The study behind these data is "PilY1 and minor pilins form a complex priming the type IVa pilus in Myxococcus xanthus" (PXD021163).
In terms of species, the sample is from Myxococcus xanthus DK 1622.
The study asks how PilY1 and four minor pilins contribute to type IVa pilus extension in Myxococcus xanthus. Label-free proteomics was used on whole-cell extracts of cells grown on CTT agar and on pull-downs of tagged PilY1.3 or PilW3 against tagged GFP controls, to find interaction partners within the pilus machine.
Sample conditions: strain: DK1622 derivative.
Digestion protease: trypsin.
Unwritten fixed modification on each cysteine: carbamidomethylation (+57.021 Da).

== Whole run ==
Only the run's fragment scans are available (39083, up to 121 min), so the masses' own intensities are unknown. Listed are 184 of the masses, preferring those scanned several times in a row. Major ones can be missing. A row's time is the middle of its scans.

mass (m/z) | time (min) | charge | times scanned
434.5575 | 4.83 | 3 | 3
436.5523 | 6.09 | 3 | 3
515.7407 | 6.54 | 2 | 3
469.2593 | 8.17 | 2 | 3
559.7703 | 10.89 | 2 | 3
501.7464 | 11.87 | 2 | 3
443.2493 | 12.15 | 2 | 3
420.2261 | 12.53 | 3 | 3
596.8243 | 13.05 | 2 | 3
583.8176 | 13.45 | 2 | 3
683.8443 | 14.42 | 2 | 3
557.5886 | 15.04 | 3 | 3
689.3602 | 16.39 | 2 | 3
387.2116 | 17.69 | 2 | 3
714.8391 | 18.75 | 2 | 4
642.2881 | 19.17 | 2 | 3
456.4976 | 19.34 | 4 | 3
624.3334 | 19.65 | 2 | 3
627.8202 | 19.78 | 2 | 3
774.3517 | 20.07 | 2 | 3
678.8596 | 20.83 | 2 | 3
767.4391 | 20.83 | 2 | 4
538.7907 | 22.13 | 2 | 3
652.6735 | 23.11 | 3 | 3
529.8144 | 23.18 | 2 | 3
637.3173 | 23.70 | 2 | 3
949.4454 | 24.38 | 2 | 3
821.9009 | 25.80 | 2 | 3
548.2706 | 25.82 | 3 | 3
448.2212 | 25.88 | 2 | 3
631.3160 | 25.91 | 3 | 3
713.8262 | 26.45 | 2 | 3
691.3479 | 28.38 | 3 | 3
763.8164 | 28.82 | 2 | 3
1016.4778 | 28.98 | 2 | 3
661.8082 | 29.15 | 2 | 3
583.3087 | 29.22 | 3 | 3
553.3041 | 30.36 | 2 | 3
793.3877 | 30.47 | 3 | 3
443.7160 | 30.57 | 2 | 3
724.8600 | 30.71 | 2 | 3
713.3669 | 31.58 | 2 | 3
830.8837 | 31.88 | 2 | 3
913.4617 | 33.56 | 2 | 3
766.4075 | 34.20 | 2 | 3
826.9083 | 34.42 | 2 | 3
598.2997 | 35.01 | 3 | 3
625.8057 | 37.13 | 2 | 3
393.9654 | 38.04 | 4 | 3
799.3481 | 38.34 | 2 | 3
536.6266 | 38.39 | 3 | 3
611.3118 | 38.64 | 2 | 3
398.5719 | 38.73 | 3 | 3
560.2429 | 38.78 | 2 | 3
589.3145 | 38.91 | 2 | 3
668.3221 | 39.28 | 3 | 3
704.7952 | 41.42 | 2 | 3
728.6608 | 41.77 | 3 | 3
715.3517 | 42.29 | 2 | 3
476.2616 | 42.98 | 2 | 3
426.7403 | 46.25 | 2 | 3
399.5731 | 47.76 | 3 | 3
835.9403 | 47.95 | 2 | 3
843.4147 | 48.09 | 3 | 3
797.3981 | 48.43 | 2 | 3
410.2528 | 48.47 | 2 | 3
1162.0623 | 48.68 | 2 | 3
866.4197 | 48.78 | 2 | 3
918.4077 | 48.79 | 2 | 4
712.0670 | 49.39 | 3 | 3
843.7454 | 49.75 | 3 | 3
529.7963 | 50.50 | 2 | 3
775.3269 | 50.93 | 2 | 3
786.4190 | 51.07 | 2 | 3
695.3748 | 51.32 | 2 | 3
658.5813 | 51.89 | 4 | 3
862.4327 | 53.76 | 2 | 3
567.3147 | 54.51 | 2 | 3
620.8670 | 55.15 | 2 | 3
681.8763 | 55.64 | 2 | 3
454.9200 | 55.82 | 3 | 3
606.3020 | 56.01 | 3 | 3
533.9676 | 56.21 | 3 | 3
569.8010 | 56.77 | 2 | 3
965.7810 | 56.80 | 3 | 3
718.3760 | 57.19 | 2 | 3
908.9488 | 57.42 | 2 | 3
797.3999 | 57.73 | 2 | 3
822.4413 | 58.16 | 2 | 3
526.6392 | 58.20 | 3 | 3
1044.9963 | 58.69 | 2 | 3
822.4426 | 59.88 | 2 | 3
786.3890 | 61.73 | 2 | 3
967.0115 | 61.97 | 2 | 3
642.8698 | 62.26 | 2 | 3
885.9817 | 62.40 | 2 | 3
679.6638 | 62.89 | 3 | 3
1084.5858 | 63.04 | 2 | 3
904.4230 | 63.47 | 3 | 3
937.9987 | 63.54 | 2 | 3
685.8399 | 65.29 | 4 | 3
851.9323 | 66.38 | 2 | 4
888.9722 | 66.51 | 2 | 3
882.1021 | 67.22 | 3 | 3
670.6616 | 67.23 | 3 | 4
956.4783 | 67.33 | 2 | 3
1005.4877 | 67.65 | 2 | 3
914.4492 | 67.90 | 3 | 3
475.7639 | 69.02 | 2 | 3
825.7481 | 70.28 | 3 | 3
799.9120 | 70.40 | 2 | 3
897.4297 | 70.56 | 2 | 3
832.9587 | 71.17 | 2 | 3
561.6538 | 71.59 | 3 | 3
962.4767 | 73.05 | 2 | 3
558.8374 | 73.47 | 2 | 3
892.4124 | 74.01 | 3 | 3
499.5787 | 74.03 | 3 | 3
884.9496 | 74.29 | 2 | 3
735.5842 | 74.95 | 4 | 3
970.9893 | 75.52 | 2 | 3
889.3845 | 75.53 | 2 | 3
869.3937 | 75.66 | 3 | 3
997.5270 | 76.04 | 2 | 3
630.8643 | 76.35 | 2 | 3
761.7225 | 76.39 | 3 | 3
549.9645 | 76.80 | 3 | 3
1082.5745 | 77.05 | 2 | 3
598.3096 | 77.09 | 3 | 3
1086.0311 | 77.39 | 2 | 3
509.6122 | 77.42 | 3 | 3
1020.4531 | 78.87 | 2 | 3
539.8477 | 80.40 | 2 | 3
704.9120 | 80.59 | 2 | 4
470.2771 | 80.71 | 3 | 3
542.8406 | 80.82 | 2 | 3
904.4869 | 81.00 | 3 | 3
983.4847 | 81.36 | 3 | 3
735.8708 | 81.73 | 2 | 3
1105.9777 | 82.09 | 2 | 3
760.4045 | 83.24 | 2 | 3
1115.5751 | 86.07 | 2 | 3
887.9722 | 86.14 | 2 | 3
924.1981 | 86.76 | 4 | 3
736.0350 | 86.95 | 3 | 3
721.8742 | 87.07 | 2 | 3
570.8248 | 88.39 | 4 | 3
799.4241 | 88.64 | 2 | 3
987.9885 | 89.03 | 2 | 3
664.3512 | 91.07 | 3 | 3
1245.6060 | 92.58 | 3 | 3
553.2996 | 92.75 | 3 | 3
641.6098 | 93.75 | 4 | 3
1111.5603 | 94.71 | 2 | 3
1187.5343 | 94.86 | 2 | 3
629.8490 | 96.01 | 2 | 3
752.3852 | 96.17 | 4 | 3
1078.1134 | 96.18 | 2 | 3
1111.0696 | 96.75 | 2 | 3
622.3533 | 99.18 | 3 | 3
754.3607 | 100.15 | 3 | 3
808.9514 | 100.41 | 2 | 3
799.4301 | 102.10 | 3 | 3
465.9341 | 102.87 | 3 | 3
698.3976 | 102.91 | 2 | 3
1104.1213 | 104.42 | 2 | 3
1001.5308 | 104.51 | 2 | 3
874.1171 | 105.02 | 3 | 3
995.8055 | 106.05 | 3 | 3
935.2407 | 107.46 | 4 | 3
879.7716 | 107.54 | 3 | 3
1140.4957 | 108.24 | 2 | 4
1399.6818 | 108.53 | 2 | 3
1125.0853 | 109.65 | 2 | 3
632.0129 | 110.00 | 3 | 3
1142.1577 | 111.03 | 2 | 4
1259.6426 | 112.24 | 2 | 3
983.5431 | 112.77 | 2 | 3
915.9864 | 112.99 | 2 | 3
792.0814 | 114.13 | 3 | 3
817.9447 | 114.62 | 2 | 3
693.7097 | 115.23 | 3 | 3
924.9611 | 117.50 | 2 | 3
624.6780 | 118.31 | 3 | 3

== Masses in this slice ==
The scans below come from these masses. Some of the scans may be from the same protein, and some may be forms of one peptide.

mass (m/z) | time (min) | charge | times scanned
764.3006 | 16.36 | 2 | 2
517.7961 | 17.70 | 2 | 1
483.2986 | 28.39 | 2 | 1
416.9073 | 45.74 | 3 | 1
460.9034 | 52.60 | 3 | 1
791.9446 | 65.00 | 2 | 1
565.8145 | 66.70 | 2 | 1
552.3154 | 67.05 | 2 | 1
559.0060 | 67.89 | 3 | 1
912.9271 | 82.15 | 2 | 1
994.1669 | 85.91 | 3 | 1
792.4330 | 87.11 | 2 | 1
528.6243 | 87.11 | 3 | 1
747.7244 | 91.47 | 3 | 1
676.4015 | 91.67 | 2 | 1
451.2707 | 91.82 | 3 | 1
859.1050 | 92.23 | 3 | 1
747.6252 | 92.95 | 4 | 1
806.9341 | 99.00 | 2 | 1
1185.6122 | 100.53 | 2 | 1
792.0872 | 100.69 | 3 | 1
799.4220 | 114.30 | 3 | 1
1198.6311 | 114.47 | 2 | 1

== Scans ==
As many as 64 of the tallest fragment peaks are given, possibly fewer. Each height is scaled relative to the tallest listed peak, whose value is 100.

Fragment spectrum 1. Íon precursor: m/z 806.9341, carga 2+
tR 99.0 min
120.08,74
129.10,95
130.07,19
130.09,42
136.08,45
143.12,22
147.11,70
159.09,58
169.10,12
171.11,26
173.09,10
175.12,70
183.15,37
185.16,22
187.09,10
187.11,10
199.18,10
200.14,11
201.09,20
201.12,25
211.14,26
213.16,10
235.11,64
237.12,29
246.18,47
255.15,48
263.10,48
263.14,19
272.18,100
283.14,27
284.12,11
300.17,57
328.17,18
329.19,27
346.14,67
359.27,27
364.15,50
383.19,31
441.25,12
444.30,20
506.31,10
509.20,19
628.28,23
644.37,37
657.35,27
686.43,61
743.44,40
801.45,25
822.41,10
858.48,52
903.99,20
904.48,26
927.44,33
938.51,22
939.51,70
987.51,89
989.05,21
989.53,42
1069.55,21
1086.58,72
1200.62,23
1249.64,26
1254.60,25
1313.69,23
Best match: WLLDFHDPMVLVK
How sure: 99%
Source protein: Patatin-like phospholipase family protein (MXAN_4295, Q1D4F3)
Ion assignments: immonium F at 120.08; y1-H2O at 129.10; y1-NH3 at 130.09; y1 at 147.11; immonium W at 159.09; y2 at 246.18; a2 at 272.18; b2 at 300.17; int PMV at 328.17; y3 at 359.27; int PMVL at 441.25; y11++ at 657.35; y6 at 686.43; y7 at 801.45; b7 at 927.44; y8 at 938.51; y10 at 1200.62; b10 at 1254.60; y11 at 1313.69

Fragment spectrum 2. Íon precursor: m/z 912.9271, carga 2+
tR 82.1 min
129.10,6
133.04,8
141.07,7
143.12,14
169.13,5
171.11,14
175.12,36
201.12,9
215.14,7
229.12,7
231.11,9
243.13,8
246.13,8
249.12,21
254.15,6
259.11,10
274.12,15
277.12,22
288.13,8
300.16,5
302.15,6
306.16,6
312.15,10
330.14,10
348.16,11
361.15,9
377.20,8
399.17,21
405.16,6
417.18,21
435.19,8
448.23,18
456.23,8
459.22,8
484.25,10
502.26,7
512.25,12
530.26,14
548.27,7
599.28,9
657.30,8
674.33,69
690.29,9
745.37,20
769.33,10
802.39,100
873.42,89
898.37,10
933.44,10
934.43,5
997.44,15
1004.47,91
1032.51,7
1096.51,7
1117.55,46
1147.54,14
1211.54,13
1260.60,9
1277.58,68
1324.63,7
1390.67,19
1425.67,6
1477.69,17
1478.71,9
Best match: EFASLCLMAGAPEAAMR
How sure: 99%
Source protein: Tetratricopeptide repeat protein (MXAN_5499, Q1D131)
Ion assignments: immonium C(cam) at 133.04; y1 at 175.12; int SL at 201.12; int LC-CO at 246.13; a2 at 249.12; b2-H2O at 259.11; int LC at 274.12; b2 at 277.12; y2 at 306.16; b3-H2O at 330.14; b3 at 348.16; int SLC at 361.15; y3 at 377.20; int CLM at 405.16; b4-H2O at 417.18; b4 at 435.19; y4 at 448.23; b5-H2O at 530.26; b5 at 548.27; y6-NH3 at 657.30; y6 at 674.33; b6-H2O at 690.29; y7 at 745.37; y8 at 802.39; y9 at 873.42; y10 at 1004.47; y11 at 1117.55; y12 at 1277.58; y13 at 1390.67; y14 at 1477.69
Probable co-eluting peptide: GLETTLDVVEGM[Oxidation]QFDR [z=2] - b2 at 171.11; b3 at 300.16; y6 at 769.33; y8 at 997.44; y9 at 1096.51; y10 at 1211.54; y12 at 1425.67

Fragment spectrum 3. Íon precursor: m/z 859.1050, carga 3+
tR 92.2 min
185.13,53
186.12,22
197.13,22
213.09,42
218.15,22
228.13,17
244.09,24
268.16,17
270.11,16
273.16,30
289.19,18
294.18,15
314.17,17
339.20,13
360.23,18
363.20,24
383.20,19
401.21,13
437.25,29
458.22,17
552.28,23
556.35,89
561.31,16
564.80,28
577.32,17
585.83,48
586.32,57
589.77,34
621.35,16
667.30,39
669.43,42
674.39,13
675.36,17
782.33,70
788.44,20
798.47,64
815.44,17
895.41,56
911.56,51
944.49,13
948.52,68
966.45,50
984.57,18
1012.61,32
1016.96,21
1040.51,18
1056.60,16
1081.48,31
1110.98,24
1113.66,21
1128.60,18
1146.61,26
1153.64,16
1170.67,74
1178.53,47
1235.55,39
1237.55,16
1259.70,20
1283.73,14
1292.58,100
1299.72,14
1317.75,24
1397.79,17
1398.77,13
Best match: WPVLPHGVGLNIGGPDALDDDYVR
How sure: 99%
Source protein: Uncharacterized protein (MXAN_4955, Q1D2L2)
Ion assignments: int IGG at 228.13; int GPD at 270.11; y3 at 437.25; y4 at 552.28; int PHGVGL at 561.31; b11++ at 585.83; b11++ 13C at 586.32; y10++ at 589.77; y5 at 667.30; y6 at 782.33; y7 at 895.41; y8 at 966.45; y20++ at 1040.51; b10 at 1056.60; y9 at 1081.48; y10 at 1178.53; y11 at 1235.55; b12 at 1283.73; y12 at 1292.58

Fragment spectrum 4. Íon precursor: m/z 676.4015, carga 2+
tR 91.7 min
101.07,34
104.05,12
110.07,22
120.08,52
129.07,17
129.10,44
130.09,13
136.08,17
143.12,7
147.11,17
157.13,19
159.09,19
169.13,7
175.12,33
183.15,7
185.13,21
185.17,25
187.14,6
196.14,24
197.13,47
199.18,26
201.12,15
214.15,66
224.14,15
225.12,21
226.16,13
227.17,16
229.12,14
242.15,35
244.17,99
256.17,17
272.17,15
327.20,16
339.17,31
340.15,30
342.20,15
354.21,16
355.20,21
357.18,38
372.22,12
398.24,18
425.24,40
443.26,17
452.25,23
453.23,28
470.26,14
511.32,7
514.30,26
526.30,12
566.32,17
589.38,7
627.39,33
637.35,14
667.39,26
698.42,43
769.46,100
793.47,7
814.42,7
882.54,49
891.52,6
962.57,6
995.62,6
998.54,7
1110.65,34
Best match: QLDLLAALAAQPK
How sure: 99%
Source protein: Tetratricopeptide repeat protein (MXAN_5499, Q1D131)
Ion assignments: a1 at 101.07; y1-H2O at 129.10; y1-NH3 at 130.09; y1 at 147.11; int LA-CO at 157.13; int LA at 185.13; int LL-CO at 199.18; int LD-CO at 201.12; a2 at 214.15; b2-H2O at 224.14; b2-NH3 at 225.12; y2-H2O at 226.16; int LL at 227.17; int LD at 229.12; b2 at 242.15; y2 at 244.17; int LAA at 256.17; int AALA at 327.20; b3-H2O at 339.17; b3-NH3 at 340.15; int LDL at 342.20; y3-H2O at 354.21; y3-NH3 at 355.20; b3 at 357.18; y3 at 372.22; y4 at 443.26; b4-H2O at 452.25; b4-NH3 at 453.23; b4 at 470.26; y5 at 514.30; b5-NH3 at 566.32; y6 at 627.39; b6-NH3 at 637.35; precursor-H2O++ at 667.39; y7 at 698.42; y8 at 769.46; y9 at 882.54; b10-H2O at 962.57; y10 at 995.62; y11 at 1110.65

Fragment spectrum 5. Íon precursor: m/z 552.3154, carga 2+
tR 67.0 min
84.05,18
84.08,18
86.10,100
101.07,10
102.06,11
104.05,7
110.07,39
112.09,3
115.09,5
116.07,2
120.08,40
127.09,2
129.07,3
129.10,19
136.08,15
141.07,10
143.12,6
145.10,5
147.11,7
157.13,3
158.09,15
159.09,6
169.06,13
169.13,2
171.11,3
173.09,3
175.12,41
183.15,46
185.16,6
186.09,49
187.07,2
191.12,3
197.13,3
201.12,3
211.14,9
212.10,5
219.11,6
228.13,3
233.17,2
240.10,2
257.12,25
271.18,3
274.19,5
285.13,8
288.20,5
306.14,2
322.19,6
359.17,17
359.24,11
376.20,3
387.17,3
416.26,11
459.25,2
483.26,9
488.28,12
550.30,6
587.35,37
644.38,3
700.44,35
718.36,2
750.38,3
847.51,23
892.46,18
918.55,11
Best match: ANAFIVEALR
How sure: 99%
Source protein: 3'(2'),5-bisphosphonucleoside 3'(2')-phosphohydrolase (MXAN_2369, Q1D9T4)
Ion assignments: immonium E-H2O at 84.05; immonium L/I at 86.10; immonium E at 102.06; immonium R-NH3 at 112.09; immonium F at 120.08; a2 at 158.09; b2-NH3 at 169.06; y1 at 175.12; b2 at 186.09; int AF-CO at 191.12; int AF at 219.11; b3-NH3 at 240.10; b3 at 257.12; y2-NH3 at 271.18; y2 at 288.20; y3 at 359.24; b4-NH3 at 387.17; y4 at 488.28; y5 at 587.35; y6 at 700.44; y7 at 847.51; y8 at 918.55

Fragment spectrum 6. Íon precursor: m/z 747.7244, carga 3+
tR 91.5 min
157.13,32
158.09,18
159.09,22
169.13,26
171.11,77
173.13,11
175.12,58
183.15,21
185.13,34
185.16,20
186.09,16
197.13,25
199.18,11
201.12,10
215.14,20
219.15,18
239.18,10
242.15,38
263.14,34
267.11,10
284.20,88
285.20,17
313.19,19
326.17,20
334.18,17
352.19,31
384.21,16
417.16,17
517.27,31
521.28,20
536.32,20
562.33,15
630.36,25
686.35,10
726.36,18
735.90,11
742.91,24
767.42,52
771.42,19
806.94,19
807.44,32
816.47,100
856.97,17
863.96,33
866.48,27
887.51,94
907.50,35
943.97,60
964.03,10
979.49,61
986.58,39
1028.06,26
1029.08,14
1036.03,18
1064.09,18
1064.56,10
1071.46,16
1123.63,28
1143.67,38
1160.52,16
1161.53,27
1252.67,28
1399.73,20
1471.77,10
Best match: GLLACNAAAFEHVAPVVAGFAR
How sure: 99%
Source protein: 3'(2'),5-bisphosphonucleoside 3'(2')-phosphohydrolase (MXAN_2369, Q1D9T4)
Ion assignments: int LA-CO at 157.13; y1-NH3 at 158.09; int PV-CO at 169.13; b2 at 171.11; y1 at 175.12; int LA at 185.13; int NA at 186.09; int PV at 197.13; int EH at 267.11; b3 at 284.20; int ACNA at 417.16; y5 at 521.28; y11++ at 562.33; y14++ at 735.90; y15++ at 771.42; y16++ at 806.94; y16++ 13C at 807.44; y8 at 816.47; y17++ at 863.96; y9 at 887.51; y18++ at 943.97; y19++ at 979.49; y10 at 986.58; y20++ at 1036.03; y11 at 1123.63; y12 at 1252.67; y13 at 1399.73
Probable co-eluting peptide: ARYDEPEVAEVLVHLAAAER [z=3] - y5 at 517.27; y6 at 630.36; y7 at 767.42; y8 at 866.48; b10 at 1160.52

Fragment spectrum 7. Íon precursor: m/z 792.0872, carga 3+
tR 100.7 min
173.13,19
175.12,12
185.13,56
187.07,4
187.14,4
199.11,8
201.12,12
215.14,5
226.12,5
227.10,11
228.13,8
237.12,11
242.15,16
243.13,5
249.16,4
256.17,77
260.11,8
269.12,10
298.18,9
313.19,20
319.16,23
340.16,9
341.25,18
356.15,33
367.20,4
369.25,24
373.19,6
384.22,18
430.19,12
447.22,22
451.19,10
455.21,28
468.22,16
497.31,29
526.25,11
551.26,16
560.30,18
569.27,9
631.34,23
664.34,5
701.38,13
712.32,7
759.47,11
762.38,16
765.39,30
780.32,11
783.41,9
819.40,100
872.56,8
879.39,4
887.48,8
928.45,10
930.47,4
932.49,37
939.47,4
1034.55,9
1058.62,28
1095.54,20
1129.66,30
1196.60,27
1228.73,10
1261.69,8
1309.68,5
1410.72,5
Best match: ALALQPGNAQTLTYLGMALQGDK
How sure: 99%
Source protein: Tetratricopeptide repeat protein (MXAN_5499, Q1D131)
Ion assignments: b2 at 185.13; int TL-CO at 187.14; int TL at 215.14; int QP at 226.12; int LQ at 242.15; b3 at 256.17; int GMA at 260.11; int PGN at 269.12; int ALQ at 313.19; y3 at 319.16; int PGNA at 340.16; a4 at 341.25; b4 at 369.25; int LGMA at 373.19; y4-NH3 at 430.19; y4 at 447.22; int PGNAQ at 468.22; b5 at 497.31; y5 at 560.30; int PGNAQT at 569.27; y6 at 631.34; y7 at 762.38; y8 at 819.40; y18-H2O++ at 930.47; y9 at 932.49; y18++ at 939.47; y10 at 1095.54; y11 at 1196.60; b13-H2O at 1261.69; y12 at 1309.68; y13 at 1410.72

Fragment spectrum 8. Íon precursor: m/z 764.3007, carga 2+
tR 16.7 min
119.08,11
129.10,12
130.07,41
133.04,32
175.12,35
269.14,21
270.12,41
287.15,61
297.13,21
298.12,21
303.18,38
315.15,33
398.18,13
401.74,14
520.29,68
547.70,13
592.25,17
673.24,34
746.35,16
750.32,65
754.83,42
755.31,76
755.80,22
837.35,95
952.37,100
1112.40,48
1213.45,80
Best match: not identified

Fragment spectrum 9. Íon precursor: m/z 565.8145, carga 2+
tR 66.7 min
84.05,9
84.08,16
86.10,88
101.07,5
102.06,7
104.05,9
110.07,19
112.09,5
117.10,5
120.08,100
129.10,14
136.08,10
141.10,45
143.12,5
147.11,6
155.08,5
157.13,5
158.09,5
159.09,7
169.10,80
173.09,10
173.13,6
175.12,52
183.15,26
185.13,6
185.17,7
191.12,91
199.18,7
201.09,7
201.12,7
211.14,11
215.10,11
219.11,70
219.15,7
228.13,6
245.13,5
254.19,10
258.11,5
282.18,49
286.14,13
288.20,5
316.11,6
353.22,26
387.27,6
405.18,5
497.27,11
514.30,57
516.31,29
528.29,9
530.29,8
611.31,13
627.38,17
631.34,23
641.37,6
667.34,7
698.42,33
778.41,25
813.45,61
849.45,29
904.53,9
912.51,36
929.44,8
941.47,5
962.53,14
Best match: AFVDALPLER
How sure: 99%
Source protein: Uncharacterized protein (MXAN_4955, Q1D2L2)
Ion assignments: immonium E-H2O at 84.05; immonium L/I at 86.10; immonium E at 102.06; immonium R-NH3 at 112.09; immonium F at 120.08; int AL-CO at 157.13; y1-NH3 at 158.09; y1 at 175.12; int LP-CO at 183.15; int AL at 185.13; a2 at 191.12; int LP at 211.14; int VD at 215.10; b2 at 219.11; int ALP at 282.18; int VDA at 286.14; y4-NH3 at 497.27; y4 at 514.30; y9++ at 530.29; y5 at 627.38; y6 at 698.42; y7 at 813.45; y8 at 912.51

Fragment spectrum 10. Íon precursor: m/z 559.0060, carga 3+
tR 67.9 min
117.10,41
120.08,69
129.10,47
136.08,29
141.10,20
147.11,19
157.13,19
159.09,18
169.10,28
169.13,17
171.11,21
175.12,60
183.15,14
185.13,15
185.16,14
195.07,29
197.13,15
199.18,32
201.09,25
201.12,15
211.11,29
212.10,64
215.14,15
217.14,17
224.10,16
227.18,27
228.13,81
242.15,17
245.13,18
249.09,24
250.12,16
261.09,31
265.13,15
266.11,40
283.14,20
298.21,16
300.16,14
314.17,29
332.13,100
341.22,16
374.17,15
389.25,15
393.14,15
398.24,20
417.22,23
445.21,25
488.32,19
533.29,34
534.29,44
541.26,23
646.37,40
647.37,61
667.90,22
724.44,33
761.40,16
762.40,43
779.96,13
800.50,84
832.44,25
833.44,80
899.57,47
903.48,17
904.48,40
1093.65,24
Best match: VQLLQGHVGAAIVTLR
How sure: 99%
Source protein: Tetratricopeptide repeat protein (MXAN_5499, Q1D131)
Ion assignments: y1 at 175.12; b2-NH3 at 211.11; b2 at 228.13; b3 at 341.22; y3 at 389.25; y4 at 488.32; y13++ at 667.90; y14++ at 724.44; y15-NH3++ at 779.96; y8 at 800.50; y9 at 899.57; y11 at 1093.65

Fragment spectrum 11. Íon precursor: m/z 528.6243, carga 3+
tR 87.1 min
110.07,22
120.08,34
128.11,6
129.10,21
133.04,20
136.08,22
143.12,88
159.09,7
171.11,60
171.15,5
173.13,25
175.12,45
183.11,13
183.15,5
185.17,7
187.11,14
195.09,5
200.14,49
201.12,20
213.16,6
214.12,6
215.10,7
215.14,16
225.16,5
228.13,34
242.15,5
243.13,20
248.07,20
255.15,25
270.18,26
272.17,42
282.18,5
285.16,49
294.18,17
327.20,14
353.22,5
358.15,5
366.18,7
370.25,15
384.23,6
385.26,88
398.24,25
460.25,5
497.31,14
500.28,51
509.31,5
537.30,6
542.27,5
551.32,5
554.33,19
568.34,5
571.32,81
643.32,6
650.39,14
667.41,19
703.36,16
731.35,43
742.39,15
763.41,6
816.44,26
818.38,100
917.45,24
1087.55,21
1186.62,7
Best match: AVNIVGLVSCADLPR
How sure: 99%
Source protein: Immunity MXAN-0049 protein domain-containing protein (MXAN_2099, Q1DAJ6)
Ion assignments: immonium C(cam) at 133.04; a2 at 143.12; b2 at 171.11; y1 at 175.12; int IV-CO at 185.17; int VS at 187.11; int NI-CO at 200.14; int IV at 213.16; int VN at 214.12; int NI at 228.13; int SC at 248.07; y2-NH3 at 255.15; int IVG at 270.18; y2 at 272.17; b3 at 285.16; int VNI at 327.20; y6++ at 366.18; a4 at 370.25; int NIVG at 384.23; y3 at 385.26; b4 at 398.24; b5 at 497.31; y4 at 500.28; b6-NH3 at 537.30; b6 at 554.33; y5 at 571.32; b7-NH3 at 650.39; b7 at 667.41; y6 at 731.35; y7 at 818.38; y8 at 917.45; y10 at 1087.55; y11 at 1186.62

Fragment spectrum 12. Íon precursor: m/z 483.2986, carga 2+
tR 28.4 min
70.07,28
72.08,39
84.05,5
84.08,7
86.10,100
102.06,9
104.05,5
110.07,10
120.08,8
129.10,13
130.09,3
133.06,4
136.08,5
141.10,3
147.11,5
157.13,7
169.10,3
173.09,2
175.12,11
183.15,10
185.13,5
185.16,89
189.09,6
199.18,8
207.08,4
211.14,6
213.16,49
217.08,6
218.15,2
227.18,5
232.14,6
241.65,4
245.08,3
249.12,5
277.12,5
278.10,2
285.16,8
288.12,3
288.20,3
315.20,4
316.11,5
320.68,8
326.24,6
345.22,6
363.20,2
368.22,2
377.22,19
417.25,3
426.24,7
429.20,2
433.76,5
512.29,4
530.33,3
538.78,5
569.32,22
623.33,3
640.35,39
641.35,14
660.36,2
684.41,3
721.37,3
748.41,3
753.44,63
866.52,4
Best match: VILASHLGR
How sure: 90%
Ion assignments: immonium V at 72.08; immonium L/I at 86.10; immonium H at 110.07; int LA-CO at 157.13; y1 at 175.12; int LA at 185.13; a2 at 185.16; int IL-CO at 199.18; b2 at 213.16; int IL at 227.18; y2 at 232.14; y4++ at 241.65; y5++ at 285.16; y6++ at 320.68; b3 at 326.24; y3 at 345.22; y7-H2O++ at 368.22; y7++ at 377.22; y8++ at 433.76; y5 at 569.32; y6-NH3 at 623.33; y6 at 640.35; y7 at 753.44; y8 at 866.52

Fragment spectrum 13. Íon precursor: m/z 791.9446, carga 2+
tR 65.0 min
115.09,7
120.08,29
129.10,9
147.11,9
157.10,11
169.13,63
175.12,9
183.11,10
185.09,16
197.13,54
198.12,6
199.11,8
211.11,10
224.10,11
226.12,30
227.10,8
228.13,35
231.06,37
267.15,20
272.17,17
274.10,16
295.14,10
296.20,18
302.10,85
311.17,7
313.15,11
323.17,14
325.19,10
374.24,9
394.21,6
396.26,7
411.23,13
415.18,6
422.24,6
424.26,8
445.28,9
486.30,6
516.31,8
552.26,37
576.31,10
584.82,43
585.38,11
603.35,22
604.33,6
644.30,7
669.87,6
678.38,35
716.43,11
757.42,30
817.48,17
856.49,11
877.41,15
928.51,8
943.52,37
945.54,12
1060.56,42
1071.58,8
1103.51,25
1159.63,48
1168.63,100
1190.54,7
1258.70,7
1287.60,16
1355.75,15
Best match: LNPVVDQTLSAANLK
How sure: 99%
Source protein: Patatin-like phospholipase family protein (MXAN_4295, Q1D4F3)
Ion assignments: y1-H2O at 129.10; y1 at 147.11; b2-NH3 at 211.11; b2 at 228.13; int PVV at 296.20; int NPV at 311.17; b3 at 325.19; y3 at 374.24; a4 at 396.26; int PVVD at 411.23; b4 at 424.26; y4 at 445.28; y5 at 516.31; y6 at 603.35; y13-NH3++ at 669.87; y13++ at 678.38; y7 at 716.43; y8 at 817.48; y9-NH3 at 928.51; y9 at 945.54; y10 at 1060.56; y11 at 1159.63; y12 at 1258.70; y13 at 1355.75
Probable co-eluting peptide: DDALPQSVGDVTLPR [z=2] - y1 at 175.12; b2 at 231.06; y2 at 272.17; b3 at 302.10; b4 at 415.18; y4 at 486.30; y7 at 757.42; y8 at 856.49; y9 at 943.52; y10 at 1071.58; y11 at 1168.63

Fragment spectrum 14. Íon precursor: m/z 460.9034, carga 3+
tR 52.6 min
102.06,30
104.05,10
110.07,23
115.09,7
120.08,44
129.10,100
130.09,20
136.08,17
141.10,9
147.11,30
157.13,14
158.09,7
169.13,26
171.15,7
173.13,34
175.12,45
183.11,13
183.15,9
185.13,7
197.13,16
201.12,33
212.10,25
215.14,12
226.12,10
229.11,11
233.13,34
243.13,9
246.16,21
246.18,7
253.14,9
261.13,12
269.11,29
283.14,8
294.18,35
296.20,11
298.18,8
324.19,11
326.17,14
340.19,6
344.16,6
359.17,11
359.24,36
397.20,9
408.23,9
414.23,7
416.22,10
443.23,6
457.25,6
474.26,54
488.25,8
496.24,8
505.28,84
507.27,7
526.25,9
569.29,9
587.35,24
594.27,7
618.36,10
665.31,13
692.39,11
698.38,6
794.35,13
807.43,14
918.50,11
Best match: MHPLDAELDIAR
How sure: 99%
Source protein: 3'(2'),5-bisphosphonucleoside 3'(2')-phosphohydrolase (MXAN_2369, Q1D9T4)
Ion assignments: immonium E at 102.06; immonium M at 104.05; immonium H at 110.07; y1-NH3 at 158.09; y1 at 175.12; y2 at 246.16; b2 at 269.11; y5++ at 294.18; int PLD at 326.17; y3 at 359.24; y8-NH3++ at 443.23; y4-NH3 at 457.25; y4 at 474.26; int PLDAE at 526.25; y5 at 587.35; b5 at 594.27; b6 at 665.31; y6-H2O at 698.38; b7 at 794.35
Probable co-eluting peptide: M[Oxidation]LTVGDKIPNFK [z=3] - y1 at 147.11; b2 at 261.13; y3 at 408.23; y4 at 505.28; y5 at 618.36; y8 at 918.50

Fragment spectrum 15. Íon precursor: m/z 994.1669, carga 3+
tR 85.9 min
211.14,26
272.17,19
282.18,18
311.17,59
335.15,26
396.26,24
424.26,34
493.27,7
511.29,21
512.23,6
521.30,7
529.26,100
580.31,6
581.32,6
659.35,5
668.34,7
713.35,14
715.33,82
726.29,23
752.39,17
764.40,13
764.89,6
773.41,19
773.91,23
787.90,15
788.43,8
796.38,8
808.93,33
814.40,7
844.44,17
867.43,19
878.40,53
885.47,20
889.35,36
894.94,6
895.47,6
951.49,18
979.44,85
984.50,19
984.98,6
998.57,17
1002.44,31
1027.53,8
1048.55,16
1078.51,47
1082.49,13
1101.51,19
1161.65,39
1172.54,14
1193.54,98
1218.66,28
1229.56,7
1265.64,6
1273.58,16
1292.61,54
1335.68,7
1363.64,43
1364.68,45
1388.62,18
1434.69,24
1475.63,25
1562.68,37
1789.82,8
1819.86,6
Best match: unknown

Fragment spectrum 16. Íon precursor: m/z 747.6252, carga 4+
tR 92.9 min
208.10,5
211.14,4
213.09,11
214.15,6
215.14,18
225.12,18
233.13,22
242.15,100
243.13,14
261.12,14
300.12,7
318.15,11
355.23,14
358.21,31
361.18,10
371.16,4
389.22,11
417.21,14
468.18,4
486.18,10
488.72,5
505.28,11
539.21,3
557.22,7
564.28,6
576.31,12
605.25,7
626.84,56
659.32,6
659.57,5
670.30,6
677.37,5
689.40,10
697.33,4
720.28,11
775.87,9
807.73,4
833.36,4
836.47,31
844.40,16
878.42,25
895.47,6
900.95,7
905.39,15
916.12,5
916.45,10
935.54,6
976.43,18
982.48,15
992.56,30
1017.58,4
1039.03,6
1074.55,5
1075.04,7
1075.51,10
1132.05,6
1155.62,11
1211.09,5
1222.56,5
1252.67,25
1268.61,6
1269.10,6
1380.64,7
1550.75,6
Best match: LQLPDSADAIYLHGISAFVAGKDEDADR
How sure: 99%
Source protein: Tetratricopeptide repeat protein (MXAN_5499, Q1D131)
Ion assignments: int LP at 211.14; int PD at 213.09; a2 at 214.15; b2-NH3 at 225.12; b2 at 242.15; int PDS at 300.12; b3 at 355.23; y3 at 361.18; int PDSA at 371.16; int AFVA at 389.22; int PDSAD at 486.18; y9++ at 488.72; int PDSADA at 557.22; y5 at 605.25; y6 at 720.28; y15++ at 775.87; y23+++ at 807.73; y16++ at 844.40; y25+++ at 878.42; y17++ at 900.95; y8 at 905.39; y26+++ at 916.12; y26+++ 13C at 916.45; y9 at 976.43; y18++ at 982.48; y19++ at 1039.03; y20++ at 1074.55; y20++ 13C at 1075.04; y10 at 1075.51; y21++ at 1132.05; y23++ at 1211.09; y11 at 1222.56; y24++ at 1268.61; y13 at 1380.64; y15 at 1550.75
Probable co-eluting peptide: IEPYGVFLAFPGGK [z=2] - b2 at 243.13; y4 at 358.21; y5 at 505.28; y6 at 576.31; y7 at 689.40; y8 at 836.47; y9 at 935.54; y10 at 992.56; y11 at 1155.62; y12 at 1252.67

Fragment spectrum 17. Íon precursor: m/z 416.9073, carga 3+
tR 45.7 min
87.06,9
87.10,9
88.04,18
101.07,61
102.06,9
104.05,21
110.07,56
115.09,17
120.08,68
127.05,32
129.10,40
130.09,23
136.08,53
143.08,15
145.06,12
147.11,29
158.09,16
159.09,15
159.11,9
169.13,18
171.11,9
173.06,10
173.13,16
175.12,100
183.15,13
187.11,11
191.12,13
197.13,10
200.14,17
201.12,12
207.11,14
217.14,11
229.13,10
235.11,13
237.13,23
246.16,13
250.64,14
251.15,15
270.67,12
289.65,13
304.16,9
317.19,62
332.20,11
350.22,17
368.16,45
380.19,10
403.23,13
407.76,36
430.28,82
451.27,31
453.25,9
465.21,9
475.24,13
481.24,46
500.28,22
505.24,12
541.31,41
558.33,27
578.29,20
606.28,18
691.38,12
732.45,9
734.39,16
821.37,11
Best match: TEHLPLQLAAR
How sure: 99%
Source protein: Tetratricopeptide repeat protein (MXAN_5499, Q1D131)
Ion assignments: immonium Q at 101.07; immonium E at 102.06; immonium H at 110.07; y1-NH3 at 158.09; y1 at 175.12; y2-NH3 at 229.13; y2 at 246.16; b5++ at 289.65; y3 at 317.19; b3 at 368.16; int EHL at 380.19; y4 at 430.28; a4 at 453.25; b4 at 481.24; y5-NH3 at 541.31; y5 at 558.33; b5 at 578.29; b6 at 691.38

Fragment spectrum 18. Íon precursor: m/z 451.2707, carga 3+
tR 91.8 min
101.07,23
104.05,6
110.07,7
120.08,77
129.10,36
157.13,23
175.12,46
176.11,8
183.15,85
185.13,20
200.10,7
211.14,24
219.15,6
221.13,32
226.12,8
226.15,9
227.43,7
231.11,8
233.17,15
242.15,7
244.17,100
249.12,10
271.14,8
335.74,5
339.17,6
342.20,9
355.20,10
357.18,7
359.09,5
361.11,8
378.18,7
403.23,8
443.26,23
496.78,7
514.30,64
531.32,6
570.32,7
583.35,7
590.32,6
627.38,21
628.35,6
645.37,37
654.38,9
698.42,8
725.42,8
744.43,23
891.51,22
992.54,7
Same neutral mass as scan 4, in a different charge state and at about the same time. Recurring here: scan 4's b2, b3, y2, y4, y5, y6 and y7.
Best match: QLDLLAALAAQPK
How sure: 99%
Source protein: Tetratricopeptide repeat protein (MXAN_5499, Q1D131)
Ion assignments: a1 at 101.07; y1-H2O at 129.10; y2-H2O at 226.15; b2 at 242.15; y2 at 244.17; int AAQ at 271.14; b3-H2O at 339.17; int LDL at 342.20; y3-NH3 at 355.20; b3 at 357.18; y4 at 443.26; y5 at 514.30; b5 at 583.35; y6 at 627.38; b6 at 654.38; y7 at 698.42; b7 at 725.42

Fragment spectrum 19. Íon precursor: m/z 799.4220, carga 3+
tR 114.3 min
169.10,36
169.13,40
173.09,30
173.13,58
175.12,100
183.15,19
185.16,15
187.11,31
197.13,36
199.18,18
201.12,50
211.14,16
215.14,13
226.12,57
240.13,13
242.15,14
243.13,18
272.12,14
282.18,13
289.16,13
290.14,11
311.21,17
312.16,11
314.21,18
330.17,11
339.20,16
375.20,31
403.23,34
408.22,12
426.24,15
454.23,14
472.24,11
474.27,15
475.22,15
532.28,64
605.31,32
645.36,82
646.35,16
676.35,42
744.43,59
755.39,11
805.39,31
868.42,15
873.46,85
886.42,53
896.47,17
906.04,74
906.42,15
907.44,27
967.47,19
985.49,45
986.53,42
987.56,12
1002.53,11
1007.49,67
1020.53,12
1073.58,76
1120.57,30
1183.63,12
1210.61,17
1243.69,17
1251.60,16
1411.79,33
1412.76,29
Best match: VSLGDVEADVPAGLSLEVLELDR
How sure: 99%
Source protein: RNA polymerase sigma-70 factor, ECF subfamily (MXAN_5101, Q1D268)
Ion assignments: b2-H2O at 169.10; int VP-CO at 169.13; int SL-CO at 173.13; y1 at 175.12; b2 at 187.11; int VP at 197.13; int SL at 201.12; int LE-CO at 215.14; int PAG at 226.12; int AGL at 242.15; int LE at 243.13; int GDV at 272.12; b3-H2O at 282.18; y2 at 290.14; int DVP at 312.16; int LSL at 314.21; int SLE at 330.17; b4-H2O at 339.20; y3 at 403.23; int PAGLS at 426.24; b5-H2O at 454.23; b5 at 472.24; y4 at 532.28; y5 at 645.36; y6 at 744.43; b9-H2O at 868.42; y7 at 873.46; b9 at 886.42; b10-H2O at 967.47; b10 at 985.49; y19++ at 1020.53; y9 at 1073.58; b13 at 1210.61; y11 at 1243.69; y13 at 1411.79

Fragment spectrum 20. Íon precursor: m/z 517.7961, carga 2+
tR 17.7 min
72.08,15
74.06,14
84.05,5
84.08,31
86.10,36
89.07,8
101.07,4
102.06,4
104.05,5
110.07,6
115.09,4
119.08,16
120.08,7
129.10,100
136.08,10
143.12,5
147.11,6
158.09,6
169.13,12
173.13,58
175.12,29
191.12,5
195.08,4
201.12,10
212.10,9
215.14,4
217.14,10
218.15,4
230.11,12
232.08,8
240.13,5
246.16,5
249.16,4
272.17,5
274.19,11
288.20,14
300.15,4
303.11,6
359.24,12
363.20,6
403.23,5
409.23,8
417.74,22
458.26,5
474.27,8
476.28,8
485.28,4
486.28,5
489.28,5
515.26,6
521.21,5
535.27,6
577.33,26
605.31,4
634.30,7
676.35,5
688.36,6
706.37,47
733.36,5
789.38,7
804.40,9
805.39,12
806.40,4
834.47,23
Best match: SLKETLTSR
How sure: 99%
Source protein: Patatin-like phospholipase family protein (MXAN_4295, Q1D4F3)
Ion assignments: immonium T at 74.06; immonium E-H2O at 84.05; immonium K-NH3 at 84.08; immonium L/I at 86.10; immonium E at 102.06; y1-NH3 at 158.09; a2 at 173.13; y1 at 175.12; b2 at 201.12; y3 at 363.20; y7-NH3++ at 409.23; y7++ at 417.74; b4 at 458.26; y4 at 476.28; y5 at 577.33; y6-H2O at 688.36; y6 at 706.37; y7 at 834.47

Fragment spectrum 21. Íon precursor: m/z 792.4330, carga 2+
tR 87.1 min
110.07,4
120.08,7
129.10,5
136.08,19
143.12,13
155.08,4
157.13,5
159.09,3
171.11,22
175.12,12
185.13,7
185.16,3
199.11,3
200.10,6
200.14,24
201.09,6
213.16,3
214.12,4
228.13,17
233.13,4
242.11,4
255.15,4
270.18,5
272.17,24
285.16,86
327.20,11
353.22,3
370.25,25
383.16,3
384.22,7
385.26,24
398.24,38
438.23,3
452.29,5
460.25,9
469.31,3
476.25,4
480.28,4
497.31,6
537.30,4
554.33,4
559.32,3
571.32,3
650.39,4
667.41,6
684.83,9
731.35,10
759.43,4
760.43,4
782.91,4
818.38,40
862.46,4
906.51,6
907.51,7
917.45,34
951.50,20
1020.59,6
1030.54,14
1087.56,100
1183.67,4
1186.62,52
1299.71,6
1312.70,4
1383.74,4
Same neutral mass as scan 11, at another charge and at about the same time. Recurring here: that scan's y2, y3, y5, y6, y7, y8, y10 and y11.
Best match: AVNIVGLVSCADLPR
How sure: 99%
Source protein: Immunity MXAN-0049 protein domain-containing protein (MXAN_2099, Q1DAJ6)
Ion assignments: a2 at 143.12; b2 at 171.11; y1 at 175.12; int IV-CO at 185.16; int NI-CO at 200.14; int IV at 213.16; int VN at 214.12; int NI at 228.13; y2-NH3 at 255.15; int IVG at 270.18; y2 at 272.17; b3 at 285.16; int VNI at 327.20; a4 at 370.25; int NIVG at 384.22; y3 at 385.26; b4 at 398.24; a5 at 469.31; b5-NH3 at 480.28; b5 at 497.31; b6-NH3 at 537.30; b6 at 554.33; y5 at 571.32; b7-NH3 at 650.39; b7 at 667.41; y6 at 731.35; y7 at 818.38; y8 at 917.45; y9 at 1030.54; y10 at 1087.56; y11 at 1186.62; y12 at 1299.71; b13 at 1312.70

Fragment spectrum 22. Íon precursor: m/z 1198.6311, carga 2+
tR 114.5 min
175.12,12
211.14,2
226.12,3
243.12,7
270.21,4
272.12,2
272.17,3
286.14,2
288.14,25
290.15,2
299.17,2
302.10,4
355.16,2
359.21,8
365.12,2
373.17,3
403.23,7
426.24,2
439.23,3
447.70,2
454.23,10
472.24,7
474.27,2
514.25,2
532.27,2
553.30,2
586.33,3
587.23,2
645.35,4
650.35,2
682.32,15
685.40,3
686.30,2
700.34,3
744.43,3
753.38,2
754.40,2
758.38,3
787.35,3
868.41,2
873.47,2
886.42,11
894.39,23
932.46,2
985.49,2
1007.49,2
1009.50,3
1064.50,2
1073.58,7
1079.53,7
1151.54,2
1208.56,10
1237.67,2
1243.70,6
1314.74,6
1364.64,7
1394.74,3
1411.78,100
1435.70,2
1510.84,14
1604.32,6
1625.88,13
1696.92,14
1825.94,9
The same neutral mass as scan 19, at another charge and at about the same time. The peaks in common include that scan's y3, y4, y5, y6, y7, y9, y11 and y13.
Best match: VSLGDVEADVPAGLSLEVLELDR
How sure: 99%
Source protein: RNA polymerase sigma-70 factor, ECF subfamily (MXAN_5101, Q1D268)
Ion assignments: y1 at 175.12; int PAG at 226.12; int GDV at 272.12; int LGD at 286.14; y2 at 290.15; int SLGD at 373.17; y3 at 403.23; int PAGLS at 426.24; b5-H2O at 454.23; b5 at 472.24; y4 at 532.27; b6-H2O at 553.30; y5 at 645.35; b7 at 700.34; y6 at 744.43; b8-H2O at 753.38; b9-H2O at 868.41; y7 at 873.47; b9 at 886.42; b10 at 985.49; y9 at 1073.58; y11 at 1243.70; y12 at 1314.74; y13-NH3 at 1394.74; y13 at 1411.78; y14 at 1510.84; y15 at 1625.88; y16 at 1696.92; y17 at 1825.94

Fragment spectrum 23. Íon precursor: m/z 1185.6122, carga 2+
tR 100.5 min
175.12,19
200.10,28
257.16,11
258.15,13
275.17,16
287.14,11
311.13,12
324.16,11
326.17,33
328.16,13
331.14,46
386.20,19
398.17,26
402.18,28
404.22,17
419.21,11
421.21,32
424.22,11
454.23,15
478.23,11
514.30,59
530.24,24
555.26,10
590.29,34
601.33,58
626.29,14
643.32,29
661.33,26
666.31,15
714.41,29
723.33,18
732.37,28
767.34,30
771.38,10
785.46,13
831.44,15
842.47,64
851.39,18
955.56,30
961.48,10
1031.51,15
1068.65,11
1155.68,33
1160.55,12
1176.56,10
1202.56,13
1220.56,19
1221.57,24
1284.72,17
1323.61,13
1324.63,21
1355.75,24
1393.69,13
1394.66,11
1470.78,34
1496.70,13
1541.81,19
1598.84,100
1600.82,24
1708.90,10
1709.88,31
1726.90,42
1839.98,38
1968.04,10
Best match: not identified
Part of the spectrum fits: ASMGPPPEPPTSAPDGQPLDLTAYEAEVAAWEQK [z=3] - y2 at 275.17; y3 at 404.22; y4 at 590.29; y5 at 661.33; y6 at 732.37; b8 at 767.34; y7 at 831.44; y9 at 1031.51; y10 at 1160.55; b13 at 1220.56; y11 at 1323.61; y12 at 1394.66

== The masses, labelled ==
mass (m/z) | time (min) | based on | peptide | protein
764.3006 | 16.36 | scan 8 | unassigned | -
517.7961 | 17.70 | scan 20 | SLKETLTSR | Patatin-like phospholipase family protein (Q1D4F3)
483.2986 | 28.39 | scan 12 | VILASHLGR | -
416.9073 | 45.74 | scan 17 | TEHLPLQLAAR | Tetratricopeptide repeat protein (Q1D131)
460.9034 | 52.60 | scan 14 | MHPLDAELDIAR | 3'(2'),5-bisphosphonucleoside 3'(2')-phosphohydrolase (Q1D9T4)
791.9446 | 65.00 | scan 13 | LNPVVDQTLSAANLK | Patatin-like phospholipase family protein (Q1D4F3)
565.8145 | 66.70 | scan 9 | AFVDALPLER | Uncharacterized protein (Q1D2L2)
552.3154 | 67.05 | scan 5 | ANAFIVEALR | 3'(2'),5-bisphosphonucleoside 3'(2')-phosphohydrolase (Q1D9T4)
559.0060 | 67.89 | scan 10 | VQLLQGHVGAAIVTLR | Tetratricopeptide repeat protein (Q1D131)
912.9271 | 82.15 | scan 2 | EFASLCLMAGAPEAAMR | Tetratricopeptide repeat protein (Q1D131)
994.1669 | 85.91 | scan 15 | unassigned | -
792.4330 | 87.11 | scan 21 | AVNIVGLVSCADLPR | Immunity MXAN-0049 protein domain-containing protein (Q1DAJ6)
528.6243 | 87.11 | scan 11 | AVNIVGLVSCADLPR | Immunity MXAN-0049 protein domain-containing protein (Q1DAJ6)
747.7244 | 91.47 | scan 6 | GLLACNAAAFEHVAPVVAGFAR | 3'(2'),5-bisphosphonucleoside 3'(2')-phosphohydrolase (Q1D9T4)
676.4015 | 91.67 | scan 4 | QLDLLAALAAQPK | Tetratricopeptide repeat protein (Q1D131)
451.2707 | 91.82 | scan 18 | QLDLLAALAAQPK | Tetratricopeptide repeat protein (Q1D131)
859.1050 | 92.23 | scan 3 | WPVLPHGVGLNIGGPDALDDDYVR | Uncharacterized protein (Q1D2L2)
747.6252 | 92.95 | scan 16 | LQLPDSADAIYLHGISAFVAGKDEDADR | Tetratricopeptide repeat protein (Q1D131)
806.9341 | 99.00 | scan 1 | WLLDFHDPMVLVK | Patatin-like phospholipase family protein (Q1D4F3)
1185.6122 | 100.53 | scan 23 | unassigned | -
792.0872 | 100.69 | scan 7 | ALALQPGNAQTLTYLGMALQGDK | Tetratricopeptide repeat protein (Q1D131)
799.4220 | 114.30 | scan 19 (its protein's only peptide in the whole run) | VSLGDVEADVPAGLSLEVLELDR | RNA polymerase sigma-70 factor, ECF subfamily (Q1D268) (rests on one peptide)
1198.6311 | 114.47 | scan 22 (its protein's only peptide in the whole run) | VSLGDVEADVPAGLSLEVLELDR | RNA polymerase sigma-70 factor, ECF subfamily (Q1D268) (rests on one peptide)

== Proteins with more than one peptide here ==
- Scans 1, 13 and 20: 3 peptides of Patatin-like phospholipase family protein (MXAN_4295, Q1D4F3). These scans cover residues 27-35, 269-281 and 306-320 of its 359 residues.
- Scans 2, 4, 7, 10, 16, 17 and 18: 6 peptides of Tetratricopeptide repeat protein (MXAN_5499, Q1D131). These scans cover residues 89-101, 130-152, 170-196, 211-227 and 234-261 of its 390 residues.
- Scans 3 and 9: 2 peptides of Uncharacterized protein (MXAN_4955, Q1D2L2). These scans cover residues 62-85 and 197-206 of its 281 residues.
- Scans 5, 6 and 14: 3 peptides of 3'(2'),5-bisphosphonucleoside 3'(2')-phosphohydrolase (MXAN_2369, Q1D9T4). These scans cover residues 1-12, 49-58 and 250-271 of its 277 residues.